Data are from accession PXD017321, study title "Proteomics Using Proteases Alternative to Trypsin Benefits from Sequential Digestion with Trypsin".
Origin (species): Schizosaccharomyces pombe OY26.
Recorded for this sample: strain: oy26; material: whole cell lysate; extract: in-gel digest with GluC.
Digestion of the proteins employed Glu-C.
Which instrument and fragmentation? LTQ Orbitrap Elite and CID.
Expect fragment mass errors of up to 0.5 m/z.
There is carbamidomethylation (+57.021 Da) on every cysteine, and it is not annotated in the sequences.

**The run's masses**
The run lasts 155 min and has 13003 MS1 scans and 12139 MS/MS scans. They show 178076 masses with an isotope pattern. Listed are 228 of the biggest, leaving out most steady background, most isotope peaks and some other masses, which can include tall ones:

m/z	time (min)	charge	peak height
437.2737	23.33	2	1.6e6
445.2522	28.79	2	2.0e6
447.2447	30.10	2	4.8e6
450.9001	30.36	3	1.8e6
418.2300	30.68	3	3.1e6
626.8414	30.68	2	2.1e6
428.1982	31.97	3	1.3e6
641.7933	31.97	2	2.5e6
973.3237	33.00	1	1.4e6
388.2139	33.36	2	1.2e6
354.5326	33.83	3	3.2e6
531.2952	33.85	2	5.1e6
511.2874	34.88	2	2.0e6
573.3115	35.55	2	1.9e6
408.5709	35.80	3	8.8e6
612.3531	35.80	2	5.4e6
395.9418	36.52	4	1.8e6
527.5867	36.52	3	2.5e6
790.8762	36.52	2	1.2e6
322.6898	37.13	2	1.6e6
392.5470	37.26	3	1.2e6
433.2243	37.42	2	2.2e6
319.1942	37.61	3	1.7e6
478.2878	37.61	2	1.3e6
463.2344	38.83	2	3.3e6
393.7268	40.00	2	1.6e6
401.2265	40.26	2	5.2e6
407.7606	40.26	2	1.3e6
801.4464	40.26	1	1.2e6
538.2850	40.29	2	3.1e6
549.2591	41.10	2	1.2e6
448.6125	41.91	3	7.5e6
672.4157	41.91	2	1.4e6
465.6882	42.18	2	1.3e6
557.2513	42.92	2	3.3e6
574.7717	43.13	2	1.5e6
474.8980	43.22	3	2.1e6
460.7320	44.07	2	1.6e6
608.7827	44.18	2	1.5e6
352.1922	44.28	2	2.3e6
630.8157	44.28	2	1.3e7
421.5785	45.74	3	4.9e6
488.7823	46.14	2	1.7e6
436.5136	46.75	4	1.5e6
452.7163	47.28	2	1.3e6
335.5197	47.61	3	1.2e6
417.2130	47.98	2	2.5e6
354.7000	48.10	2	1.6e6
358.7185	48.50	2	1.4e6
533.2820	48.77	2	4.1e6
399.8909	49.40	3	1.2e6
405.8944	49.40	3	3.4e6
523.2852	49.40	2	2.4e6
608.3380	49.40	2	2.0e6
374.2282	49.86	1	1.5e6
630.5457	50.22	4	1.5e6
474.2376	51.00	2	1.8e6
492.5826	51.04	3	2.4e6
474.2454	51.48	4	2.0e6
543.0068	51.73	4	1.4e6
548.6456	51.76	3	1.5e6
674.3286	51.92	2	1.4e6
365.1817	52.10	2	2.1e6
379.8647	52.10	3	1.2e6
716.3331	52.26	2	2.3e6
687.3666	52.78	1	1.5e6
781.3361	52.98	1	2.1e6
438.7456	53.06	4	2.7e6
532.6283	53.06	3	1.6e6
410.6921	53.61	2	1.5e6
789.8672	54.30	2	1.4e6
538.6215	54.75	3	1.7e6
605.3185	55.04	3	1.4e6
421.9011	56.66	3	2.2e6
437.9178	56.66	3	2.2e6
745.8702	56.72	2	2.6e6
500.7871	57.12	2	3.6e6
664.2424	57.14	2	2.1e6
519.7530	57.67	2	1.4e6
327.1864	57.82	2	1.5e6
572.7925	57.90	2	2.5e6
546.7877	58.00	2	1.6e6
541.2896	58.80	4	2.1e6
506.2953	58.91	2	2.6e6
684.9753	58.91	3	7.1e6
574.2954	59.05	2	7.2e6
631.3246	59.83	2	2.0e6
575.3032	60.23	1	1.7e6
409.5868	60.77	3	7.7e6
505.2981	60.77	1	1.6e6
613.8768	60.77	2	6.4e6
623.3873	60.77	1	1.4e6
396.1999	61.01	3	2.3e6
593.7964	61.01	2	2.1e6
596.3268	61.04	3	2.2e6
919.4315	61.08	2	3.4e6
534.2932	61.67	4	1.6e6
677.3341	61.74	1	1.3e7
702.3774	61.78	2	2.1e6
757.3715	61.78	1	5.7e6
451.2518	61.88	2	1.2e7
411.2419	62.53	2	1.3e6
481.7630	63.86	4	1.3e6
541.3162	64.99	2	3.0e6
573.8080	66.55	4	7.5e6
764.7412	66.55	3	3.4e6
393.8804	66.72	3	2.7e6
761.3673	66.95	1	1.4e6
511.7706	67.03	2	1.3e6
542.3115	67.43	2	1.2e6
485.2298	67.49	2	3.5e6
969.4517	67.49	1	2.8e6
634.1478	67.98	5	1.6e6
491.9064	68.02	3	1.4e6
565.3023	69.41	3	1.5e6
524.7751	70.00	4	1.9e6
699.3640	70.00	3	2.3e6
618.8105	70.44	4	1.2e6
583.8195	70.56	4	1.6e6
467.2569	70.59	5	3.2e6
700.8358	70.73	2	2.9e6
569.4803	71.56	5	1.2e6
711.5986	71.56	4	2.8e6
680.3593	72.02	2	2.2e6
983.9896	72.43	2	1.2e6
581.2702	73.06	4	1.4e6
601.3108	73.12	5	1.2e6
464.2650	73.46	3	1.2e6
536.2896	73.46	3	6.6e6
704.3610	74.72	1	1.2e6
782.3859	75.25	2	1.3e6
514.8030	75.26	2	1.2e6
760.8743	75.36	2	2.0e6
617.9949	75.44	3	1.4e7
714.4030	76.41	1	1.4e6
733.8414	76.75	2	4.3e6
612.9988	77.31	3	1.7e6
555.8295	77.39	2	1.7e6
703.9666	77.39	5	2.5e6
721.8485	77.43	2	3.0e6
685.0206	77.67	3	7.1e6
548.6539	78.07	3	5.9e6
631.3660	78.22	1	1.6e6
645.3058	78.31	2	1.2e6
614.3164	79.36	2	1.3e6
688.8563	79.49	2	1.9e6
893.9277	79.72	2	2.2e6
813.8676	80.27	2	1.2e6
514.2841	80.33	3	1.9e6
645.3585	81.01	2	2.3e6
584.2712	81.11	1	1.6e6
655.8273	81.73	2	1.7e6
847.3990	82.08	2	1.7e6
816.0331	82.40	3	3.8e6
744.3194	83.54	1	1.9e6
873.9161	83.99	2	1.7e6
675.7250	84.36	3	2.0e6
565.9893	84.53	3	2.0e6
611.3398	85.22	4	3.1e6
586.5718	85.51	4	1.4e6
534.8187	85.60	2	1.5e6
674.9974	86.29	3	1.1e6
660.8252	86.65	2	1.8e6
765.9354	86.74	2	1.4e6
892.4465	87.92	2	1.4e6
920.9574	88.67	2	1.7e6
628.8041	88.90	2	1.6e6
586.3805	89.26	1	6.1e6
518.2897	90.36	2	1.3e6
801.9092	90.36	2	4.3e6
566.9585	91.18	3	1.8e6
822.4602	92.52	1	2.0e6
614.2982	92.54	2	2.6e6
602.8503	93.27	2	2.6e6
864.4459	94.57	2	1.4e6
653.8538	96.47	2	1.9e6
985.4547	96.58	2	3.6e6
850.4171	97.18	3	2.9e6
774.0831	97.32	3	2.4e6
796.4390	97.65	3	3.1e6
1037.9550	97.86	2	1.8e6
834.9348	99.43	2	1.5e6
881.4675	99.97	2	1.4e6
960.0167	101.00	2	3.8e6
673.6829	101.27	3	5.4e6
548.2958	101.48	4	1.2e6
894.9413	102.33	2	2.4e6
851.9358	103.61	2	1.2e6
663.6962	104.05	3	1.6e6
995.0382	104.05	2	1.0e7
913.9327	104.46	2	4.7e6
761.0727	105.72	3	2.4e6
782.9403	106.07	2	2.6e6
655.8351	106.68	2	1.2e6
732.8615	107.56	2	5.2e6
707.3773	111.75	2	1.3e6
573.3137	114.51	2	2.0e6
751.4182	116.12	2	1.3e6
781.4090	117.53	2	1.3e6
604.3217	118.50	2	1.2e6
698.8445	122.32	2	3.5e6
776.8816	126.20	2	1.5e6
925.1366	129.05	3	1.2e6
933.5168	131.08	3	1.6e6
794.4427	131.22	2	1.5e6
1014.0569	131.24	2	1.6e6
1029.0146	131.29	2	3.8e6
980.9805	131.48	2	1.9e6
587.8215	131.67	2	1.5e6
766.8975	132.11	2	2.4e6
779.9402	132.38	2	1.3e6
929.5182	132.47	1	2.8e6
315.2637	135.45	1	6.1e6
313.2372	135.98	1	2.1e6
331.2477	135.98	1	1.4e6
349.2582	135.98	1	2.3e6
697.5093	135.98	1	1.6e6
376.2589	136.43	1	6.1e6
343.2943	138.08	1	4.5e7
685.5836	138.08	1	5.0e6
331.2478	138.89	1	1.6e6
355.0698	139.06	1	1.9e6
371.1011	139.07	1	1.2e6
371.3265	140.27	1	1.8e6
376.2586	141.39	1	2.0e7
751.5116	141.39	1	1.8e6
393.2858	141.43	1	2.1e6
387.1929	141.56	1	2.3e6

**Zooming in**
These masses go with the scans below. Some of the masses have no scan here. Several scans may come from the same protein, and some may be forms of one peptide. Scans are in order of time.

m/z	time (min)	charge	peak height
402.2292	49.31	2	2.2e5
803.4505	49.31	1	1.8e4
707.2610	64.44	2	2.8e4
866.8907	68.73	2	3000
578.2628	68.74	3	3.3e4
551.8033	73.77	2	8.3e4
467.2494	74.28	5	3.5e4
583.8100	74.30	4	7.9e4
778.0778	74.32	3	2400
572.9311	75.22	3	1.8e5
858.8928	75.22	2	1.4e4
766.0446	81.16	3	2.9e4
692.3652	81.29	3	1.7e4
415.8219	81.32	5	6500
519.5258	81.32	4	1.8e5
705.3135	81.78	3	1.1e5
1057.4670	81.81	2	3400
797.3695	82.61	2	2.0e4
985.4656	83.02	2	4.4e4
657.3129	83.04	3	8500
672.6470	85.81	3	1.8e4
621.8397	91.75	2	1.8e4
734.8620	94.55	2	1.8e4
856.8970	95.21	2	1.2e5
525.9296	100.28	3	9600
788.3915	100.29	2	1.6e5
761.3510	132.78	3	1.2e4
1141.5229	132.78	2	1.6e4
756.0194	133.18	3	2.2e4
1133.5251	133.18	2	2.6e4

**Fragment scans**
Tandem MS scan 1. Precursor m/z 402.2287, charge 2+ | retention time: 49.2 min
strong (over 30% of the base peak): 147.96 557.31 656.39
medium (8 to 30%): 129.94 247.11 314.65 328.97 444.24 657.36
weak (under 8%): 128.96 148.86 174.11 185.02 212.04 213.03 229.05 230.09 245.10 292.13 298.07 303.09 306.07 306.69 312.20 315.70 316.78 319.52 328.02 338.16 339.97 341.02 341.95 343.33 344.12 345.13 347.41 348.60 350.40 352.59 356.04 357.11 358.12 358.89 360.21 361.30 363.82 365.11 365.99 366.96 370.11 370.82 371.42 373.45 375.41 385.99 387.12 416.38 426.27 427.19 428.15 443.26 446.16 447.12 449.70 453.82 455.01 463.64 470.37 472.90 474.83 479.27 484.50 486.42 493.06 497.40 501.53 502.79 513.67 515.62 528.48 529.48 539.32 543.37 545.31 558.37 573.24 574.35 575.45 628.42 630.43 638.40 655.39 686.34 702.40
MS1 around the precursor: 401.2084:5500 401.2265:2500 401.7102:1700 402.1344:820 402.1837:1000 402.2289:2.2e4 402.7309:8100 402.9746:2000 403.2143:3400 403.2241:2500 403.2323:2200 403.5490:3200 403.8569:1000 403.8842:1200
Peak identities: [(147.96, "y1"), (213.03, "b2-NH3"), (230.09, "b2"), (247.11, "y2"), (328.97, "b6^2"), (360.21, "y3"), (361.30, "y3 M+1"), (427.19, "b4-NH3"), (428.15, "b4-NH3 M+1"), (444.24, "b4"), (539.32, "b5-H2O"), (557.31, "b5"), (558.37, "b5 M+1"), (574.35, "y5"), (575.45, "y5 M+1"), (638.40, "b6-H2O"), (656.39, "b6"), (657.36, "b6 M+1")]
Peptide call: TKDVLVE
Reliability: confident, 99%

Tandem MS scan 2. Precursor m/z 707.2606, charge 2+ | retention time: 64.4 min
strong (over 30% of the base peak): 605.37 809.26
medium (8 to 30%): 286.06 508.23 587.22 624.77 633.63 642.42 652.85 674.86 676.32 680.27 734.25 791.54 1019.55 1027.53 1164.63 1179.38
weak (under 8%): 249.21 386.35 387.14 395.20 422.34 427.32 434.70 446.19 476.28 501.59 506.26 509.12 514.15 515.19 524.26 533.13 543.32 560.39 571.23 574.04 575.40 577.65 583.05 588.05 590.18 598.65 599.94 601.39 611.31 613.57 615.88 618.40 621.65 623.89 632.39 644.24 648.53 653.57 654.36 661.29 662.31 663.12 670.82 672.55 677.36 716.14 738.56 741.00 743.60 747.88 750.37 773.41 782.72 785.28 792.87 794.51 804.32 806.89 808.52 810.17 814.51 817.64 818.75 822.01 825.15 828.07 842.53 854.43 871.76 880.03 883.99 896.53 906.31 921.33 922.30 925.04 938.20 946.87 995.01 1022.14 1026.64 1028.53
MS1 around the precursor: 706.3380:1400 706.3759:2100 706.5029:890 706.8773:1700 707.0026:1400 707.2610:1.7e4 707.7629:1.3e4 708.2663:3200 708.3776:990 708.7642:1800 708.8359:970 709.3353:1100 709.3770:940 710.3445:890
Peak identities: [(395.20, "y3"), (476.28, "b4"), (508.23, "y4"), (587.22, "b5-H2O"), (605.37, "b5"), (662.31, "y6-H2O"), (680.27, "y6"), (734.25, "b6"), (809.26, "y7"), (810.17, "y7 M+1"), (906.31, "b8"), (1019.55, "b9"), (1179.38, "b10")]
Peptide call: VDCTEEGDLCSE
Reliability: confident, 99%

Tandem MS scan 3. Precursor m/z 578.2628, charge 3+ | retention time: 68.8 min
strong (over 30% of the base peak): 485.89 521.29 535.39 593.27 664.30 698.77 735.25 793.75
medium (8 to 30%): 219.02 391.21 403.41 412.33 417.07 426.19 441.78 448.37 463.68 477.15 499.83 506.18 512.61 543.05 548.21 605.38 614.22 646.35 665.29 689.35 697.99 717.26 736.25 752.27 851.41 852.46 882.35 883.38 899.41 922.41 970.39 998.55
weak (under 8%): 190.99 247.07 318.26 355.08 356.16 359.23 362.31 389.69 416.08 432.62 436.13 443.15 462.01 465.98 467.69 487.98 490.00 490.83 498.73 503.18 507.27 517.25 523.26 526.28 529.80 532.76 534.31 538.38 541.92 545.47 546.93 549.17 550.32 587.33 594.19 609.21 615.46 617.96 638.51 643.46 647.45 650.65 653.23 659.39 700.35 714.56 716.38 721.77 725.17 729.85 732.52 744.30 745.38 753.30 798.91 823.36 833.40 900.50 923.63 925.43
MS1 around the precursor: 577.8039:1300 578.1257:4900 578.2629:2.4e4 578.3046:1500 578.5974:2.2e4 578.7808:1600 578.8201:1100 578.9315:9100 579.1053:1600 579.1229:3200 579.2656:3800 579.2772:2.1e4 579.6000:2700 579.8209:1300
Peak identities: [(247.07, "b2"), (391.21, "y3"), (426.19, "b7^2"), (441.78, "y8^2"), (499.83, "b8^2"), (506.18, "y4"), (507.27, "y4 M+1"), (535.39, "b9^2"), (593.27, "y5"), (594.19, "y5 M+1"), (605.38, "b11-H2O^2 or b5"), (614.22, "b11^2"), (646.35, "y6-H2O"), (647.45, "y6-H2O M+1"), (664.30, "y6"), (665.29, "y6 M+1"), (735.25, "y7"), (736.25, "y7 M+1"), (752.27, "b6"), (753.30, "b6 M+1"), (793.75, "b14^2"), (851.41, "b7"), (852.46, "b7 M+1"), (882.35, "y8"), (883.38, "y8 M+1"), (998.55, "b8")]
Peptide call: VM[Oxidation]KDDFVFAASDDKE
Reliability: confident, 99%

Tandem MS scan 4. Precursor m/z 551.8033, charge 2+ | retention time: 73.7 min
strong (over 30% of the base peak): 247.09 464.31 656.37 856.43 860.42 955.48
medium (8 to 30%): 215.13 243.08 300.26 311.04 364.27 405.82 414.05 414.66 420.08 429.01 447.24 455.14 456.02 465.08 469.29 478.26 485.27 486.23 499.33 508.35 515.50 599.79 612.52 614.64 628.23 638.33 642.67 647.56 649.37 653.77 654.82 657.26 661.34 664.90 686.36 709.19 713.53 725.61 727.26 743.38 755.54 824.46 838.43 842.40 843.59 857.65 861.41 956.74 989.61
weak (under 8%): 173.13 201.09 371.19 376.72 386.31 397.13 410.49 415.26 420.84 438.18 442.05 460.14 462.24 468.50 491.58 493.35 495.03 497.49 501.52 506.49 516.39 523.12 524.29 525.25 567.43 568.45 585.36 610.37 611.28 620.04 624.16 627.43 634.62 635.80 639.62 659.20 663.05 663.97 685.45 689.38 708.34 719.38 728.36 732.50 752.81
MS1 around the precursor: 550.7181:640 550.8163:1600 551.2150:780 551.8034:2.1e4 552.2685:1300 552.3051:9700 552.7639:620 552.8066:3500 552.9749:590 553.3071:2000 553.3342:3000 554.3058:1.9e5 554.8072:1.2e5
Peak identities: [(215.13, "a2"), (243.08, "b2"), (247.09, "y2"), (371.19, "b3"), (447.24, "y4"), (486.23, "b4"), (525.25, "b5-H2O"), (638.33, "b6-H2O"), (656.37, "b6"), (657.26, "b6 M+1"), (743.38, "b7"), (838.43, "b8-H2O"), (842.40, "y8-H2O"), (843.59, "y8-H2O M+1"), (856.43, "b8"), (860.42, "y8"), (861.41, "y8 M+1"), (955.48, "b9"), (989.61, "y9")]
Peptide call: LEKDGISLVE
Reliability: confident, 99%

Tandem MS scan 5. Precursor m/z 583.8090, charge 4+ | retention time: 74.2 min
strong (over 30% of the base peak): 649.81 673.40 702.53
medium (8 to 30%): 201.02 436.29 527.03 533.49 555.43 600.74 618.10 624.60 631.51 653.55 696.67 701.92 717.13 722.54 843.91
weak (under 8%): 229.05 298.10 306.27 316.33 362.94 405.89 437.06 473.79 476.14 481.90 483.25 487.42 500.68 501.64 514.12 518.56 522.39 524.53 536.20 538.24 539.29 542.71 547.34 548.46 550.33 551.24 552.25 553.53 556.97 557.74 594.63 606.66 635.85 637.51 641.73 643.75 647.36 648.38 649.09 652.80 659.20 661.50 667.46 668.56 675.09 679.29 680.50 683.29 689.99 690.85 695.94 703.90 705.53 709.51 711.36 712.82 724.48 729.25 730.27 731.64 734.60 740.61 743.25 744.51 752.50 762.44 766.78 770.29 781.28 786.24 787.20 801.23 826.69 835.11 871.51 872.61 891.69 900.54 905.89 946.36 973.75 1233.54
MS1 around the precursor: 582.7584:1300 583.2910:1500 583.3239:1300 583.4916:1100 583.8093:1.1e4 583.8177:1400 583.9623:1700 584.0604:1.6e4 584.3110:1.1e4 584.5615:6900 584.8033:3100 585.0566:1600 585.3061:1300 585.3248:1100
Peak identities: [(201.02, "a2"), (229.05, "b2"), (298.10, "b3-H2O"), (436.29, "y7^2 or y11^3"), (533.49, "y4"), (600.74, "b16^3 or y15^3"), (618.10, "y10^2"), (647.36, "b6"), (649.81, "y16^3"), (653.55, "y11^2"), (661.50, "y5"), (673.40, "y17^3"), (702.53, "y18^3"), (843.91, "y14^2"), (871.51, "y7"), (872.61, "y7 M+1"), (973.75, "y16^2")]
Peptide call: DLSAFIDKHASFEPIKKEKE
Reliability: confident, 99%

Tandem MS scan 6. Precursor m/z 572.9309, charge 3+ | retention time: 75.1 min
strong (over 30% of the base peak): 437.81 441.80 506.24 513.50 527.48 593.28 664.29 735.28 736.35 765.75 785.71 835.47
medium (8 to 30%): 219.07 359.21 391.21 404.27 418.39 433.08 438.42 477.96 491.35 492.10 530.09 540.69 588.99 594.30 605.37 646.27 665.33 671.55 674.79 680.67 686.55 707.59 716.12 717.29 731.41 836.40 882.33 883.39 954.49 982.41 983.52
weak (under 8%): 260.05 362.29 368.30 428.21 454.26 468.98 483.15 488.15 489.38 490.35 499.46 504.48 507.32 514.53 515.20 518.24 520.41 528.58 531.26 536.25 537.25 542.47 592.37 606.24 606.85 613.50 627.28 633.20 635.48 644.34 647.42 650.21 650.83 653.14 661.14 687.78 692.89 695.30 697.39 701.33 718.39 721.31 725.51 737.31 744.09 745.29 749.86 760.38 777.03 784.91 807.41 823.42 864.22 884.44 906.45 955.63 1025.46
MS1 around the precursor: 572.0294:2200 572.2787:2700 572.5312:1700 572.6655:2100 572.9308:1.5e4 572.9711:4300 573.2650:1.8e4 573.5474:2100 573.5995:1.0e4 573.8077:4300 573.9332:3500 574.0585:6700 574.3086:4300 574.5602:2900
Relative to scan 3, this peptide measures about 16.00 Da lighter. Recurring here: scan 3's y3, y4, y5, y6, y7, y8 and y8^2. Moved by the same mass, divided by the ion's charge: scan 3's b7 to 835.47, b7^2 to 418.39, b8 to 982.41, b8^2 to 492.10, b9^2 to 527.48.
Peak identities: [(359.21, "b3"), (368.30, "y7^2"), (391.21, "y3"), (418.39, "b7^2"), (441.80, "y8^2"), (491.35, "y9^2"), (492.10, "b8^2"), (506.24, "y4"), (507.32, "y4 M+1"), (527.48, "b9^2"), (593.28, "y5"), (594.30, "y5 M+1"), (646.27, "y6-H2O"), (647.42, "y6-H2O M+1"), (664.29, "y6"), (665.33, "y6 M+1"), (721.31, "b13^2"), (735.28, "y7"), (785.71, "b14^2"), (835.47, "b7"), (836.40, "b7 M+1"), (882.33, "y8"), (982.41, "b8"), (983.52, "b8 M+1")]
Peptide call: VMKDDFVFAASDDKE
Reliability: confident, 99%

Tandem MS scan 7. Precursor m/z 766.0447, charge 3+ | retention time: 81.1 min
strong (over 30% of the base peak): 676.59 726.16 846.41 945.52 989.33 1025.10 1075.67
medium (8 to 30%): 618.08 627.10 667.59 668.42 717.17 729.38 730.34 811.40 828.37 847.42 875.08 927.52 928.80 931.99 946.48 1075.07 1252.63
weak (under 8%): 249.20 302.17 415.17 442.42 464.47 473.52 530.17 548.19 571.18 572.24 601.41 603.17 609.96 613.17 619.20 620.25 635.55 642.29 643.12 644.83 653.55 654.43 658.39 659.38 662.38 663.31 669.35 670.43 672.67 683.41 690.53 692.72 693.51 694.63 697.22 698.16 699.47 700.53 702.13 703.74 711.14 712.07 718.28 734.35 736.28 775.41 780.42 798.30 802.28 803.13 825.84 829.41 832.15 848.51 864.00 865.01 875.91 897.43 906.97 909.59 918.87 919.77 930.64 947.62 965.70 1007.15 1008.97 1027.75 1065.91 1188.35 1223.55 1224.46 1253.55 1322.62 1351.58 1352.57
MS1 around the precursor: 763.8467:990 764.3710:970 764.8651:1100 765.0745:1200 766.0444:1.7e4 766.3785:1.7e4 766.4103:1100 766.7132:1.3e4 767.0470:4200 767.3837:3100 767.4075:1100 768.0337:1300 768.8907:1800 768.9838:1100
Peak identities: [(302.17, "y3-H2O"), (548.19, "y5"), (618.08, "b11-H2O^2 or b11-NH3^2"), (627.10, "b11^2"), (667.59, "b12-H2O^2"), (676.59, "b12^2"), (726.16, "b13^2"), (729.38, "y7-H2O or y14-H2O^2"), (734.35, "b6"), (775.41, "b14^2"), (828.37, "y8-H2O"), (846.41, "y8"), (847.42, "y8 M+1"), (875.08, "b16^2"), (927.52, "y9-H2O"), (945.52, "y9"), (946.48, "y9 M+1"), (989.33, "b18^2"), (1075.07, "b20^2"), (1252.63, "b11"), (1253.55, "b11 M+1"), (1351.58, "b12"), (1352.57, "b12 M+1")]
Peptide call: KLAEEYSDDSNVVVAKIDATE
Reliability: confident, 99%

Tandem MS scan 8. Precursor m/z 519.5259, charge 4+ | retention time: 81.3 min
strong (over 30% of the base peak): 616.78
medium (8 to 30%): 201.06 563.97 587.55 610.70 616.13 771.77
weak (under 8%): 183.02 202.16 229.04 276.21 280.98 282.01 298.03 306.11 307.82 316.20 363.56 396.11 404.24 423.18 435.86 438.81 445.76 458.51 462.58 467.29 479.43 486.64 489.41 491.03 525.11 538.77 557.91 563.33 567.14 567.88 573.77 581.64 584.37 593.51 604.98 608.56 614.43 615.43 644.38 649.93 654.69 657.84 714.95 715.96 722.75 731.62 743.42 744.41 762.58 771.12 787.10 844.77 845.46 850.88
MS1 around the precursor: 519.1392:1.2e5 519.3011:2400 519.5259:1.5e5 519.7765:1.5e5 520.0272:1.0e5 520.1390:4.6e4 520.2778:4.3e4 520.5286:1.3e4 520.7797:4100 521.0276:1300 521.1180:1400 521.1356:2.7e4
Compared with scan 5, the neutral mass is about 257.13 Da lighter. Recurring here: scan 5's b2. Shifted by that mass, divided by the ion's charge: that scan's y7 to 614.43 (y5 here), y14^2 to 714.95 (y12^2 here), y16^3 to 563.97 (y14^3 here), y17^3 to 587.55 (y15^3 here), y18^3 to 616.78 (y16^3 here).
Peak identities: [(201.06, "a2"), (229.04, "b2"), (307.82, "y5^2"), (563.97, "y14^3"), (587.55, "y15^3"), (610.70, "y16-H2O^3 or y16-NH3^3"), (614.43, "y5"), (615.43, "y5 M+1"), (616.78, "y16^3"), (714.95, "y12^2"), (771.77, "y13^2")]
Peptide call: DLSAFIDKHASFEPIKKE
Reliability: confident, 99%

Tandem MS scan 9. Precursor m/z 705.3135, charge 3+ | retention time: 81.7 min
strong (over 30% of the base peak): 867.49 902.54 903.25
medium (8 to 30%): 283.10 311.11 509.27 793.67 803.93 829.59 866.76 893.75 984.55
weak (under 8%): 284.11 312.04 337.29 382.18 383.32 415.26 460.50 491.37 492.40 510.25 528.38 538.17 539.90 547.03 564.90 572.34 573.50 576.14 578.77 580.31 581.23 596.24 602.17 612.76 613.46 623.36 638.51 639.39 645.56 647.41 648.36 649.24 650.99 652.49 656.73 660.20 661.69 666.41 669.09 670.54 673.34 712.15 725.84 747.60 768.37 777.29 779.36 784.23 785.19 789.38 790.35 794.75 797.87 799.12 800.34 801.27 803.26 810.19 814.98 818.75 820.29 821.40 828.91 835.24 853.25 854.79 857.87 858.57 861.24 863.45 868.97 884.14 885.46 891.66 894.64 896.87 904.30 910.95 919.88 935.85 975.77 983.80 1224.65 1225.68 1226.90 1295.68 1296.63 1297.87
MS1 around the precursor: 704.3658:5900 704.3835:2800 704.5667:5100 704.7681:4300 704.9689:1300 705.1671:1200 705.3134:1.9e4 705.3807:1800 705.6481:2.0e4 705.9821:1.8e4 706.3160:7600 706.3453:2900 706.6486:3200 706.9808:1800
Peak identities: [(283.10, "a2"), (311.11, "y2 or b2"), (382.18, "b3"), (383.32, "b3 M+1"), (509.27, "y4"), (580.31, "y5"), (581.23, "y5 M+1"), (803.26, "b13^2"), (866.76, "y14^2"), (902.54, "y15^2 or b15^2")]
Peptide call: FYAPWCGHCKNLAPTYE
Reliability: confident, 99%

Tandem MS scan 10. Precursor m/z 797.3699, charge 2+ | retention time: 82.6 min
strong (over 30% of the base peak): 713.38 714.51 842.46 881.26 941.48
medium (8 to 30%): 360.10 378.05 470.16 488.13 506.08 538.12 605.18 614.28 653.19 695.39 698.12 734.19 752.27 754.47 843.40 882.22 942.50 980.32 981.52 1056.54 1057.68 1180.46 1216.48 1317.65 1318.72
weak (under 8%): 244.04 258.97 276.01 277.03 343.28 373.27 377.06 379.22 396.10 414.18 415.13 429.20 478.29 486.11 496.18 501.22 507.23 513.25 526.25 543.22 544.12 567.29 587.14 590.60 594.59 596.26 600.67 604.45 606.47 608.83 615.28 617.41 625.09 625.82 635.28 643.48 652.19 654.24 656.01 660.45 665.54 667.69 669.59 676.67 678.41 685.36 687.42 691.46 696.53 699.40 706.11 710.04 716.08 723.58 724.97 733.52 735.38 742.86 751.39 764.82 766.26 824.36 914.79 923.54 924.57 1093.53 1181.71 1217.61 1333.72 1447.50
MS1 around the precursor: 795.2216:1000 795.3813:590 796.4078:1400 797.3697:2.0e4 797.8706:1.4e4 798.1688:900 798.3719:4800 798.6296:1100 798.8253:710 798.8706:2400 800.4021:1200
Peak identities: [(244.04, "b2"), (277.03, "y2"), (360.10, "y3-H2O"), (378.05, "y3"), (379.22, "y3 M+1"), (396.10, "b4-H2O"), (414.18, "b4"), (501.22, "b5"), (538.12, "y4"), (596.26, "b6-H2O"), (614.28, "b6"), (615.28, "b6 M+1"), (653.19, "y5"), (654.24, "y5 M+1"), (685.36, "a7"), (695.39, "b7-H2O"), (713.38, "b7"), (714.51, "b7 M+1"), (734.19, "y6-H2O"), (735.38, "y6-H2O M+1"), (752.27, "y6"), (824.36, "b8-H2O"), (842.46, "b8"), (843.40, "b8 M+1"), (881.26, "y7"), (882.22, "y7 M+1"), (923.54, "b9-H2O"), (941.48, "b9"), (942.50, "b9 M+1"), (980.32, "y8"), (1056.54, "b10"), (1057.68, "b10 M+1"), (1180.46, "y10"), (1216.48, "b11"), (1217.61, "b11 M+1"), (1317.65, "b12"), (1318.72, "b12 M+1"), (1447.50, "y13-H2O")]
Peptide call: KDGISLVEVDCTEE
Reliability: confident, 99%

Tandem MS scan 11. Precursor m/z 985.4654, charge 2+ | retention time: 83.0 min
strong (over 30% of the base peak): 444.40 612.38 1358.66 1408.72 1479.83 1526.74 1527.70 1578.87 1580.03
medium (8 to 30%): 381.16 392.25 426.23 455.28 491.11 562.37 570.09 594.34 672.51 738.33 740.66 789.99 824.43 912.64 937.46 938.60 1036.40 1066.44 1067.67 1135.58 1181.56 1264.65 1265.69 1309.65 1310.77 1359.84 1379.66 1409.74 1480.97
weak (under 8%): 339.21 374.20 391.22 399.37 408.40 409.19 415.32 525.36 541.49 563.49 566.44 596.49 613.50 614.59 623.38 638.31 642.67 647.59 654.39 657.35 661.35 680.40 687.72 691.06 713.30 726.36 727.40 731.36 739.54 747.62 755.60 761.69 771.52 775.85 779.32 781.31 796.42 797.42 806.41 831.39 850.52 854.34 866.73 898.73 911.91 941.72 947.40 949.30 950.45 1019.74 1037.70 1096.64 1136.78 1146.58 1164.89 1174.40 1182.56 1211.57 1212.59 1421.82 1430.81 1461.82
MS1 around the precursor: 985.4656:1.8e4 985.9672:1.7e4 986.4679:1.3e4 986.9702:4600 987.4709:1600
Peak identities: [(374.20, "y3-H2O"), (392.25, "y3"), (426.23, "b4-H2O"), (444.40, "b4"), (491.11, "y4"), (541.49, "b5"), (562.37, "y5"), (563.49, "y5 M+1"), (594.34, "b6-H2O"), (612.38, "b6"), (613.50, "b6 M+1"), (661.35, "y6"), (740.66, "b14^2"), (789.99, "b15^2"), (796.42, "a8"), (806.41, "b8-H2O"), (824.43, "b8"), (937.46, "b9"), (938.60, "b9 M+1"), (1066.44, "b10"), (1146.58, "y10"), (1181.56, "b11"), (1182.56, "b11 M+1"), (1309.65, "b12"), (1310.77, "b12 M+1"), (1358.66, "y12"), (1359.84, "y12 M+1"), (1408.72, "b13"), (1409.74, "b13 M+1"), (1461.82, "b14-H2O"), (1479.83, "b14"), (1480.97, "b14 M+1"), (1526.74, "y14"), (1527.70, "y14 M+1"), (1578.87, "b15"), (1580.03, "b15 M+1")]
Peptide call: KESVPAPDLEDQVAVEDE
Reliability: confident, 99%

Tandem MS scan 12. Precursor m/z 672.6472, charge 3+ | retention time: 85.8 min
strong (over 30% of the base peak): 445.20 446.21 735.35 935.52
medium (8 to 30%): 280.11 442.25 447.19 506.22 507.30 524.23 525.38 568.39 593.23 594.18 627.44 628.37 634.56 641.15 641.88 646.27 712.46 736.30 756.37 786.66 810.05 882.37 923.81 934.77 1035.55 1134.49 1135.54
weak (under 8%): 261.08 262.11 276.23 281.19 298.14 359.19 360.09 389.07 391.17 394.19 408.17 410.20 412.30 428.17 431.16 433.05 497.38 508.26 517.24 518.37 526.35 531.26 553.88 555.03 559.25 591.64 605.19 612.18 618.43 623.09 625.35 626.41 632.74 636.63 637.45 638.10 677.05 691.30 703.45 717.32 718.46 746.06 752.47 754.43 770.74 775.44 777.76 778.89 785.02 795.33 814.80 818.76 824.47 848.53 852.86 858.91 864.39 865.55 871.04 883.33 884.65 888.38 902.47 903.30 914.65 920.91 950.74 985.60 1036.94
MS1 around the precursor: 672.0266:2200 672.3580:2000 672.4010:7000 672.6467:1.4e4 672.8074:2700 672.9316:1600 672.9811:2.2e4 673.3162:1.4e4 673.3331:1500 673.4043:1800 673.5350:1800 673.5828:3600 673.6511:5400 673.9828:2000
Compared with scan 6, this peptide measures about 299.15 Da heavier. Recurring here: scan 6's y3, y4, y5, y7 and y8. Shifted by that mass: scan 6's b7 to 1134.49 (b10 here).
Peak identities: [(276.23, "y2"), (391.17, "y3"), (445.20, "b8^2"), (506.22, "y4"), (593.23, "y5"), (594.18, "y5 M+1"), (646.27, "y6-H2O"), (712.46, "b13^2"), (717.32, "y7-H2O"), (718.46, "y7-H2O M+1"), (735.35, "y7"), (736.30, "y7 M+1"), (858.91, "y15^2"), (864.39, "y8-H2O"), (865.55, "y8-H2O M+1"), (882.37, "y8"), (883.33, "y8 M+1"), (888.38, "b8"), (923.81, "y16^2"), (934.77, "b17^2"), (1035.55, "b9"), (1134.49, "b10"), (1135.54, "b10 M+1")]
Peptide call: VAEVMKDDFVFAASDDKE
Reliability: confident, 99%

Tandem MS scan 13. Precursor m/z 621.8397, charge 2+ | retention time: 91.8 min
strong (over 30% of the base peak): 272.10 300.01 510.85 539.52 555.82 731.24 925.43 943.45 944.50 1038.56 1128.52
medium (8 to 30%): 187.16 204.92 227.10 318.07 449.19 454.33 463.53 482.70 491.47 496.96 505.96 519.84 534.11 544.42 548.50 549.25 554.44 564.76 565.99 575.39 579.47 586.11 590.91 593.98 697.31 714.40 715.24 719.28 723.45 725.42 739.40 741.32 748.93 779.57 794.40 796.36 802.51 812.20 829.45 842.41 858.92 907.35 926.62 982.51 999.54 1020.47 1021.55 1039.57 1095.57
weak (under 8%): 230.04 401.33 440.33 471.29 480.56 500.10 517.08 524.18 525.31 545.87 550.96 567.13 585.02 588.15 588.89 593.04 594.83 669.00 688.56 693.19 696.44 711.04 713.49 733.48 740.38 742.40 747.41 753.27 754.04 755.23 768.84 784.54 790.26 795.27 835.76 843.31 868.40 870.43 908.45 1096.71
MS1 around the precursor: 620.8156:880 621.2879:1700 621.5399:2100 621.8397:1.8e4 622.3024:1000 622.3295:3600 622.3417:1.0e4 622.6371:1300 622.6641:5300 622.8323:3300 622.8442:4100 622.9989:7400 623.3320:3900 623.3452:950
Peak identities: [(204.92, "y2"), (272.10, "a2"), (300.01, "b2"), (318.07, "y3"), (714.40, "y7"), (715.24, "y7 M+1"), (741.32, "b6"), (794.40, "b7-H2O"), (842.41, "y8"), (843.31, "y8 M+1"), (907.35, "b8-H2O"), (925.43, "b8"), (926.62, "b8 M+1"), (943.45, "y9"), (944.50, "y9 M+1"), (1020.47, "b9-H2O"), (1038.56, "b9"), (1039.57, "b9 M+1"), (1095.57, "b10"), (1096.71, "b10 M+1")]
Peptide call: LWTKPDALLGE
Reliability: confident, 99%

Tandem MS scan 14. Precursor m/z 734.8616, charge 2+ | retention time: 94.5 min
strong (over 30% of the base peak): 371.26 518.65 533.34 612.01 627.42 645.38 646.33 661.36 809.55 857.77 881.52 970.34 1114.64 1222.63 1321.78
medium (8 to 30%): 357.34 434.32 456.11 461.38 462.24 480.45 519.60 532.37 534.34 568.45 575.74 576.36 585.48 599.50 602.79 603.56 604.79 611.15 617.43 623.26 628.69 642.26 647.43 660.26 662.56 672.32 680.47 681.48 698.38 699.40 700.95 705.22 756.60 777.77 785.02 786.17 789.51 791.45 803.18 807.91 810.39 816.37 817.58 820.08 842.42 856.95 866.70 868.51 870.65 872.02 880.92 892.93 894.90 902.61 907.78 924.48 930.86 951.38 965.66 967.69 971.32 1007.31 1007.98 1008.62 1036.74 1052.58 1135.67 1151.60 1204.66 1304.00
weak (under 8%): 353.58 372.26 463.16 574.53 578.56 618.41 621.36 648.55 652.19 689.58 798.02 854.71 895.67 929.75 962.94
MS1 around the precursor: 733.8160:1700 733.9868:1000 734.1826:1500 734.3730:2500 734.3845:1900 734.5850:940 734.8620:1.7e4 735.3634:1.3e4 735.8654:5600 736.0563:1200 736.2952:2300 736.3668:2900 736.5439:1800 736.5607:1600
Peak identities: [(434.32, "b5-H2O"), (660.26, "y6"), (680.47, "b7"), (789.51, "y7"), (791.45, "b8-H2O"), (809.55, "b8"), (810.39, "b8 M+1"), (902.61, "y8"), (924.48, "b9"), (1052.58, "b10"), (1114.64, "y10"), (1151.60, "b11"), (1204.66, "b12-H2O"), (1222.63, "b12"), (1321.78, "b13")]
Peptide call: SVPAPDLEDQVAVE
Reliability: confident, 99%

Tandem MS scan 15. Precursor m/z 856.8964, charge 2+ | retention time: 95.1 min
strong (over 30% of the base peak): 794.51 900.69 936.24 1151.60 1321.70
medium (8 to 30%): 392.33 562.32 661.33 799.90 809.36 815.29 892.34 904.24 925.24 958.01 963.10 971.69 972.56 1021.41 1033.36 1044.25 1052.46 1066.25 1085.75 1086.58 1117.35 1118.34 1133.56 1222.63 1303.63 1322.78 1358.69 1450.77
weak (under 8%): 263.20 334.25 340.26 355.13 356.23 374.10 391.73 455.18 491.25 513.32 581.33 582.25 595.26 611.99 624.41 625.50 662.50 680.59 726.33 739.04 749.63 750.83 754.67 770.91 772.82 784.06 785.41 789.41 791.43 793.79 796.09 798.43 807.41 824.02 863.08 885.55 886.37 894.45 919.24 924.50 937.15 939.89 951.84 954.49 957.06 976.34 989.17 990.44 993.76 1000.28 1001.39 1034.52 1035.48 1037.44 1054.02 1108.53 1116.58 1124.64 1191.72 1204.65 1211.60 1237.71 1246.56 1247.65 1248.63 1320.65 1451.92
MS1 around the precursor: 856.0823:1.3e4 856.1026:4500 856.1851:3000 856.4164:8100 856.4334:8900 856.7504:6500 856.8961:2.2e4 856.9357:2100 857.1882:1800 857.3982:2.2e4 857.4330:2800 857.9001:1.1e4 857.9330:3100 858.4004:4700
Relative to scan 14, the neutral mass is about 244.07 Da heavier. Recurring here: scan 14's b8, b9, b10, b11, b12 and b13. Shifted by that mass: scan 14's y7 to 1033.36 (y9 here), y10 to 1358.69 (y12 here).
Peak identities: [(263.20, "y2"), (374.10, "y3-H2O"), (392.33, "y3"), (491.25, "y4"), (562.32, "y5"), (661.33, "y6"), (789.41, "y7"), (791.43, "b8-H2O"), (809.36, "b8"), (886.37, "y8-H2O"), (924.50, "b9"), (1033.36, "y9"), (1052.46, "b10"), (1133.56, "b11-H2O"), (1151.60, "b11"), (1204.65, "b12-H2O"), (1222.63, "b12"), (1303.63, "b13-H2O"), (1321.70, "b13"), (1322.78, "b13 M+1"), (1358.69, "y12"), (1450.77, "b14"), (1451.92, "b14 M+1")]
Peptide call: SVPAPDLEDQVAVEDE
Reliability: confident, 99%

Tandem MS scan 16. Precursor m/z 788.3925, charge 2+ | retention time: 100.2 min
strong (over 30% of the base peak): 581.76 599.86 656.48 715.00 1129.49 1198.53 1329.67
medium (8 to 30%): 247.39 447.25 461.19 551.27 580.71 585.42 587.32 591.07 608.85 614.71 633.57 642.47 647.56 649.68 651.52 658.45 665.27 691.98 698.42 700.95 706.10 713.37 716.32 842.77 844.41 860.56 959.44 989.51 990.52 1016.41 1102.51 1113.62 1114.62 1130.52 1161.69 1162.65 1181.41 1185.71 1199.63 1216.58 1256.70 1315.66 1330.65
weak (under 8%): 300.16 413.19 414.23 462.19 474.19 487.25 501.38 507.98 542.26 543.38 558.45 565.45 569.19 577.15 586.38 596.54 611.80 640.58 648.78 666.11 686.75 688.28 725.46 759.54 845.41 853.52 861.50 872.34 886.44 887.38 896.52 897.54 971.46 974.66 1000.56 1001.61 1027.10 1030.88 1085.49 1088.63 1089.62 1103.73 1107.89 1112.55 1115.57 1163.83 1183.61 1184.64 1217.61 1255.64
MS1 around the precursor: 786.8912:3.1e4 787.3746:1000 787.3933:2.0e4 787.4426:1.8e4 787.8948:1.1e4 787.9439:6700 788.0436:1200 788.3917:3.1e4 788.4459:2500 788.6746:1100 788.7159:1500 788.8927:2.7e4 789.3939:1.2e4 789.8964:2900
Compared with scan 4, the neutral mass is about 473.18 Da heavier. The peaks in common include scan 4's y4, y8 and y9. Moved by the same mass: that scan's b2 to 716.32 (b7 here), b3 to 844.41 (b8 here), b4 to 959.44 (b9 here), b6 to 1129.49 (b11 here), b7 to 1216.58 (b12 here).
Peak identities: [(447.25, "y4"), (474.19, "b5"), (542.26, "y5-H2O"), (569.19, "b6-H2O"), (587.32, "b6"), (599.86, "b12-H2O^2"), (608.85, "b12^2"), (656.48, "b13-H2O^2"), (688.28, "a7"), (715.00, "b14^2"), (716.32, "b7"), (844.41, "b8"), (845.41, "b8 M+1"), (860.56, "y8"), (861.50, "y8 M+1"), (959.44, "b9"), (971.46, "y9-H2O"), (989.51, "y9"), (990.52, "y9 M+1"), (1016.41, "b10"), (1085.49, "y10-NH3"), (1102.51, "y10"), (1112.55, "b11-NH3"), (1129.49, "b11"), (1130.52, "b11 M+1"), (1198.53, "b12-H2O"), (1199.63, "b12-H2O M+1"), (1216.58, "b12"), (1217.61, "b12 M+1"), (1329.67, "b13"), (1330.65, "b13 M+1")]
Peptide call: SAADELEKDGISLVE
Reliability: confident, 99%

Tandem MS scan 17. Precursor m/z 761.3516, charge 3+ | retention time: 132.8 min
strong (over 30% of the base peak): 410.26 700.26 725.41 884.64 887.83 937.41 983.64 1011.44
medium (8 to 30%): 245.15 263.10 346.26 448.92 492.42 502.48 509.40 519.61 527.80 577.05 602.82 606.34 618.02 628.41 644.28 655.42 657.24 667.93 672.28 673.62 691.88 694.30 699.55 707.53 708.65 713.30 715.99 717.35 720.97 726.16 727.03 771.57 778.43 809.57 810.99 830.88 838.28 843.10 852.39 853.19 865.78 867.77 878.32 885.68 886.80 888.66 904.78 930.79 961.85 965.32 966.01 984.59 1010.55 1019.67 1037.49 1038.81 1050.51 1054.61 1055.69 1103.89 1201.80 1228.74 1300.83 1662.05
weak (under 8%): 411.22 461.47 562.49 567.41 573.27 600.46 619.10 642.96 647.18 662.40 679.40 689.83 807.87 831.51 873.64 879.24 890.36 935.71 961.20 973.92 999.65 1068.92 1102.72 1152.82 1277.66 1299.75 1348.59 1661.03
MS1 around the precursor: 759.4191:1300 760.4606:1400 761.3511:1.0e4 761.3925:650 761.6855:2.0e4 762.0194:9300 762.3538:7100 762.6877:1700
Peak identities: [(245.15, "y2-H2O"), (263.10, "y2"), (410.26, "y3"), (411.22, "y3 M+1"), (509.40, "y4"), (527.80, "b10^2"), (573.27, "b5"), (655.42, "b6-NH3"), (672.28, "b6"), (715.99, "b13^2"), (771.57, "b7"), (830.88, "b15^2"), (852.39, "y7"), (884.64, "b8"), (885.68, "b8 M+1"), (887.83, "b16^2"), (937.41, "b17^2"), (983.64, "b9"), (984.59, "b9 M+1"), (999.65, "y8"), (1010.55, "b18^2"), (1054.61, "b10"), (1152.82, "b11-NH3"), (1228.74, "y10"), (1299.75, "y11"), (1661.03, "b15")]
Peptide call: SQEDLVVLVADNFDDIVM[Oxidation]DE
Reliability: confident, 99%

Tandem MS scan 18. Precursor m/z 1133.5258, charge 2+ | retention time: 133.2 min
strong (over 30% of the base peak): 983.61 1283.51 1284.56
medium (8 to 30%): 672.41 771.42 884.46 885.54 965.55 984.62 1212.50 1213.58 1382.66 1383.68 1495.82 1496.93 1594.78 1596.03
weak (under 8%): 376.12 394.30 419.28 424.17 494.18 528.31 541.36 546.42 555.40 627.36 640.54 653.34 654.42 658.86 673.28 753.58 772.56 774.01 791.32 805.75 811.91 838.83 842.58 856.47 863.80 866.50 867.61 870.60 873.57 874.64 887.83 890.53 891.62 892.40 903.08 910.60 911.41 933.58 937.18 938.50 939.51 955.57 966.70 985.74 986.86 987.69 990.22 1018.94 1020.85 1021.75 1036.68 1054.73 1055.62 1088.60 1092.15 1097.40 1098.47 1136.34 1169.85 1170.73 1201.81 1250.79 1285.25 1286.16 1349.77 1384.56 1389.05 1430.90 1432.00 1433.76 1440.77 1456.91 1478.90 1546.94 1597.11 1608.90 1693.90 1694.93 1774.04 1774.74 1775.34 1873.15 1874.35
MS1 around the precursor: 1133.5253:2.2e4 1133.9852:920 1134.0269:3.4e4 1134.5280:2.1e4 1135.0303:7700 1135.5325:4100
Relative to scan 17, this peptide measures about 16.00 Da lighter. Recurring here: scan 17's b6, b7, b8, b9 and b10. Moved by the same mass: scan 17's y3 to 394.30, y10 to 1212.50, y11 to 1283.51.
Peak identities: [(394.30, "y3"), (555.40, "b5-H2O"), (654.42, "b6-H2O"), (672.41, "b6"), (673.28, "b6 M+1"), (753.58, "b7-H2O"), (771.42, "b7"), (772.56, "b7 M+1"), (866.50, "b8-H2O"), (884.46, "b8"), (885.54, "b8 M+1"), (955.57, "a9"), (965.55, "b9-H2O"), (983.61, "b9"), (984.62, "b9 M+1"), (1054.73, "b10"), (1169.85, "b11"), (1170.73, "b11 M+1"), (1212.50, "y10"), (1283.51, "y11"), (1284.56, "y11 M+1"), (1382.66, "y12"), (1383.68, "y12 M+1"), (1495.82, "y13"), (1496.93, "y13 M+1"), (1594.78, "y14"), (1693.90, "y15"), (1694.93, "y15 M+1"), (1774.04, "b16"), (1873.15, "b17")]
Peptide call: SQEDLVVLVADNFDDIVMDE
Reliability: confident, 99%

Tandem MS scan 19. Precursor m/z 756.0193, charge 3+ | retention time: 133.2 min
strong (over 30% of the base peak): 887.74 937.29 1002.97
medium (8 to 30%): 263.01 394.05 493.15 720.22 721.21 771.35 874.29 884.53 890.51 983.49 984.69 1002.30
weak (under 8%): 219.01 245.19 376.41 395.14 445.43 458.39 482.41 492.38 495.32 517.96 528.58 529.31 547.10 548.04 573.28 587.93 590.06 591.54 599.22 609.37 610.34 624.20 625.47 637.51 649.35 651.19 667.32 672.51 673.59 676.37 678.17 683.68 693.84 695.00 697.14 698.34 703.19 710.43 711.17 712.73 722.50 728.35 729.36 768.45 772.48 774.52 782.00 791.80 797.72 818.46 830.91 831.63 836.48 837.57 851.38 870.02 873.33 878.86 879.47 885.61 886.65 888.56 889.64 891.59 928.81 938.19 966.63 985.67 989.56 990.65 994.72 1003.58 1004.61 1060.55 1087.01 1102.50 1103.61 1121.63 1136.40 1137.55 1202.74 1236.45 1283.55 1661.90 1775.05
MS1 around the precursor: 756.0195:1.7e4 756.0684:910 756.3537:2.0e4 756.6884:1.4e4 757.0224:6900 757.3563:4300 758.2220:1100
The same neutral mass as scan 18, in a different charge state and at about the same time. Recurring here: that scan's b7, b8, b9 and y3.
Peak identities: [(263.01, "y2"), (394.05, "y3"), (395.14, "y3 M+1"), (493.15, "y4"), (573.28, "b5"), (771.35, "b7"), (772.48, "b7 M+1"), (830.91, "b15^2"), (884.53, "b8"), (885.61, "b8 M+1"), (887.74, "b16^2"), (937.29, "b17^2"), (983.49, "b9"), (984.69, "b9 M+1"), (1002.97, "b18^2")]
Peptide call: SQEDLVVLVADNFDDIVMDE
Reliability: probable, 90%

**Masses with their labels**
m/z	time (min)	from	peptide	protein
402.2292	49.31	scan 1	TKDVLVE	SPAC1F5.02
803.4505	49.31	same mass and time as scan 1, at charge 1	TKDVLVE	SPAC1F5.02
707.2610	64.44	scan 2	VDCTEEGDLCSE	SPAC1F5.02
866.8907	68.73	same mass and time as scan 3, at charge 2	VM[Oxidation]KDDFVFAASDDKE	SPAC1F5.02
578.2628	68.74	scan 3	VM[Oxidation]KDDFVFAASDDKE	SPAC1F5.02
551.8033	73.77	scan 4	LEKDGISLVE	SPAC1F5.02
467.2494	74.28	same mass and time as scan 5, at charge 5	DLSAFIDKHASFEPIKKEKE	SPAC1F5.02
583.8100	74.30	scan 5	DLSAFIDKHASFEPIKKEKE	SPAC1F5.02
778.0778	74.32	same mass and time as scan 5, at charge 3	DLSAFIDKHASFEPIKKEKE	SPAC1F5.02
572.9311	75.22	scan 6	VMKDDFVFAASDDKE	SPAC1F5.02
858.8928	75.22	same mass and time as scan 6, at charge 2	VMKDDFVFAASDDKE	SPAC1F5.02
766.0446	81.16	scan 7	KLAEEYSDDSNVVVAKIDATE	SPAC1F5.02
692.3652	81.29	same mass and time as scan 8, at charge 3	DLSAFIDKHASFEPIKKE	SPAC1F5.02
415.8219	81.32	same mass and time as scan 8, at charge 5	DLSAFIDKHASFEPIKKE	SPAC1F5.02
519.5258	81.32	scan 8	DLSAFIDKHASFEPIKKE	SPAC1F5.02
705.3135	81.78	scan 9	FYAPWCGHCKNLAPTYE	SPAC1F5.02
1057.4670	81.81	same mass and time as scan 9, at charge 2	FYAPWCGHCKNLAPTYE	SPAC1F5.02
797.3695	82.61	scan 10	KDGISLVEVDCTEE	SPAC1F5.02
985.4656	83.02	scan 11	KESVPAPDLEDQVAVEDE	SPAC1F5.02
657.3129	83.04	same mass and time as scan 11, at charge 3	KESVPAPDLEDQVAVEDE	SPAC1F5.02
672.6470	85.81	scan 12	VAEVMKDDFVFAASDDKE	SPAC1F5.02
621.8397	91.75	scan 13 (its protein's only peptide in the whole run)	LWTKPDALLGE	mas2 (rests on one peptide)
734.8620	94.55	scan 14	SVPAPDLEDQVAVE	SPAC1F5.02
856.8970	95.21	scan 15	SVPAPDLEDQVAVEDE	SPAC1F5.02
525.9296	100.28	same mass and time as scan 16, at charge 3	SAADELEKDGISLVE	SPAC1F5.02
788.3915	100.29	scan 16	SAADELEKDGISLVE	SPAC1F5.02
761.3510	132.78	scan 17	SQEDLVVLVADNFDDIVM[Oxidation]DE	SPAC1F5.02
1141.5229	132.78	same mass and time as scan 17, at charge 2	SQEDLVVLVADNFDDIVM[Oxidation]DE	SPAC1F5.02
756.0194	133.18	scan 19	SQEDLVVLVADNFDDIVMDE	SPAC1F5.02
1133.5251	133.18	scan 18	SQEDLVVLVADNFDDIVMDE	SPAC1F5.02

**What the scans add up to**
- Scans 1, 2, 3, 4, 5, 6, 7, 8, 9, 10, 11, 12, 14, 15, 16, 17, 18 and 19: 15 peptides of Putative protein disulfide-isomerase C1F5.02 (SPAC1F5.02, Q10057). These scans cover residues 63-89, 167-184, 353-417 and 452-487 of its 492 residues.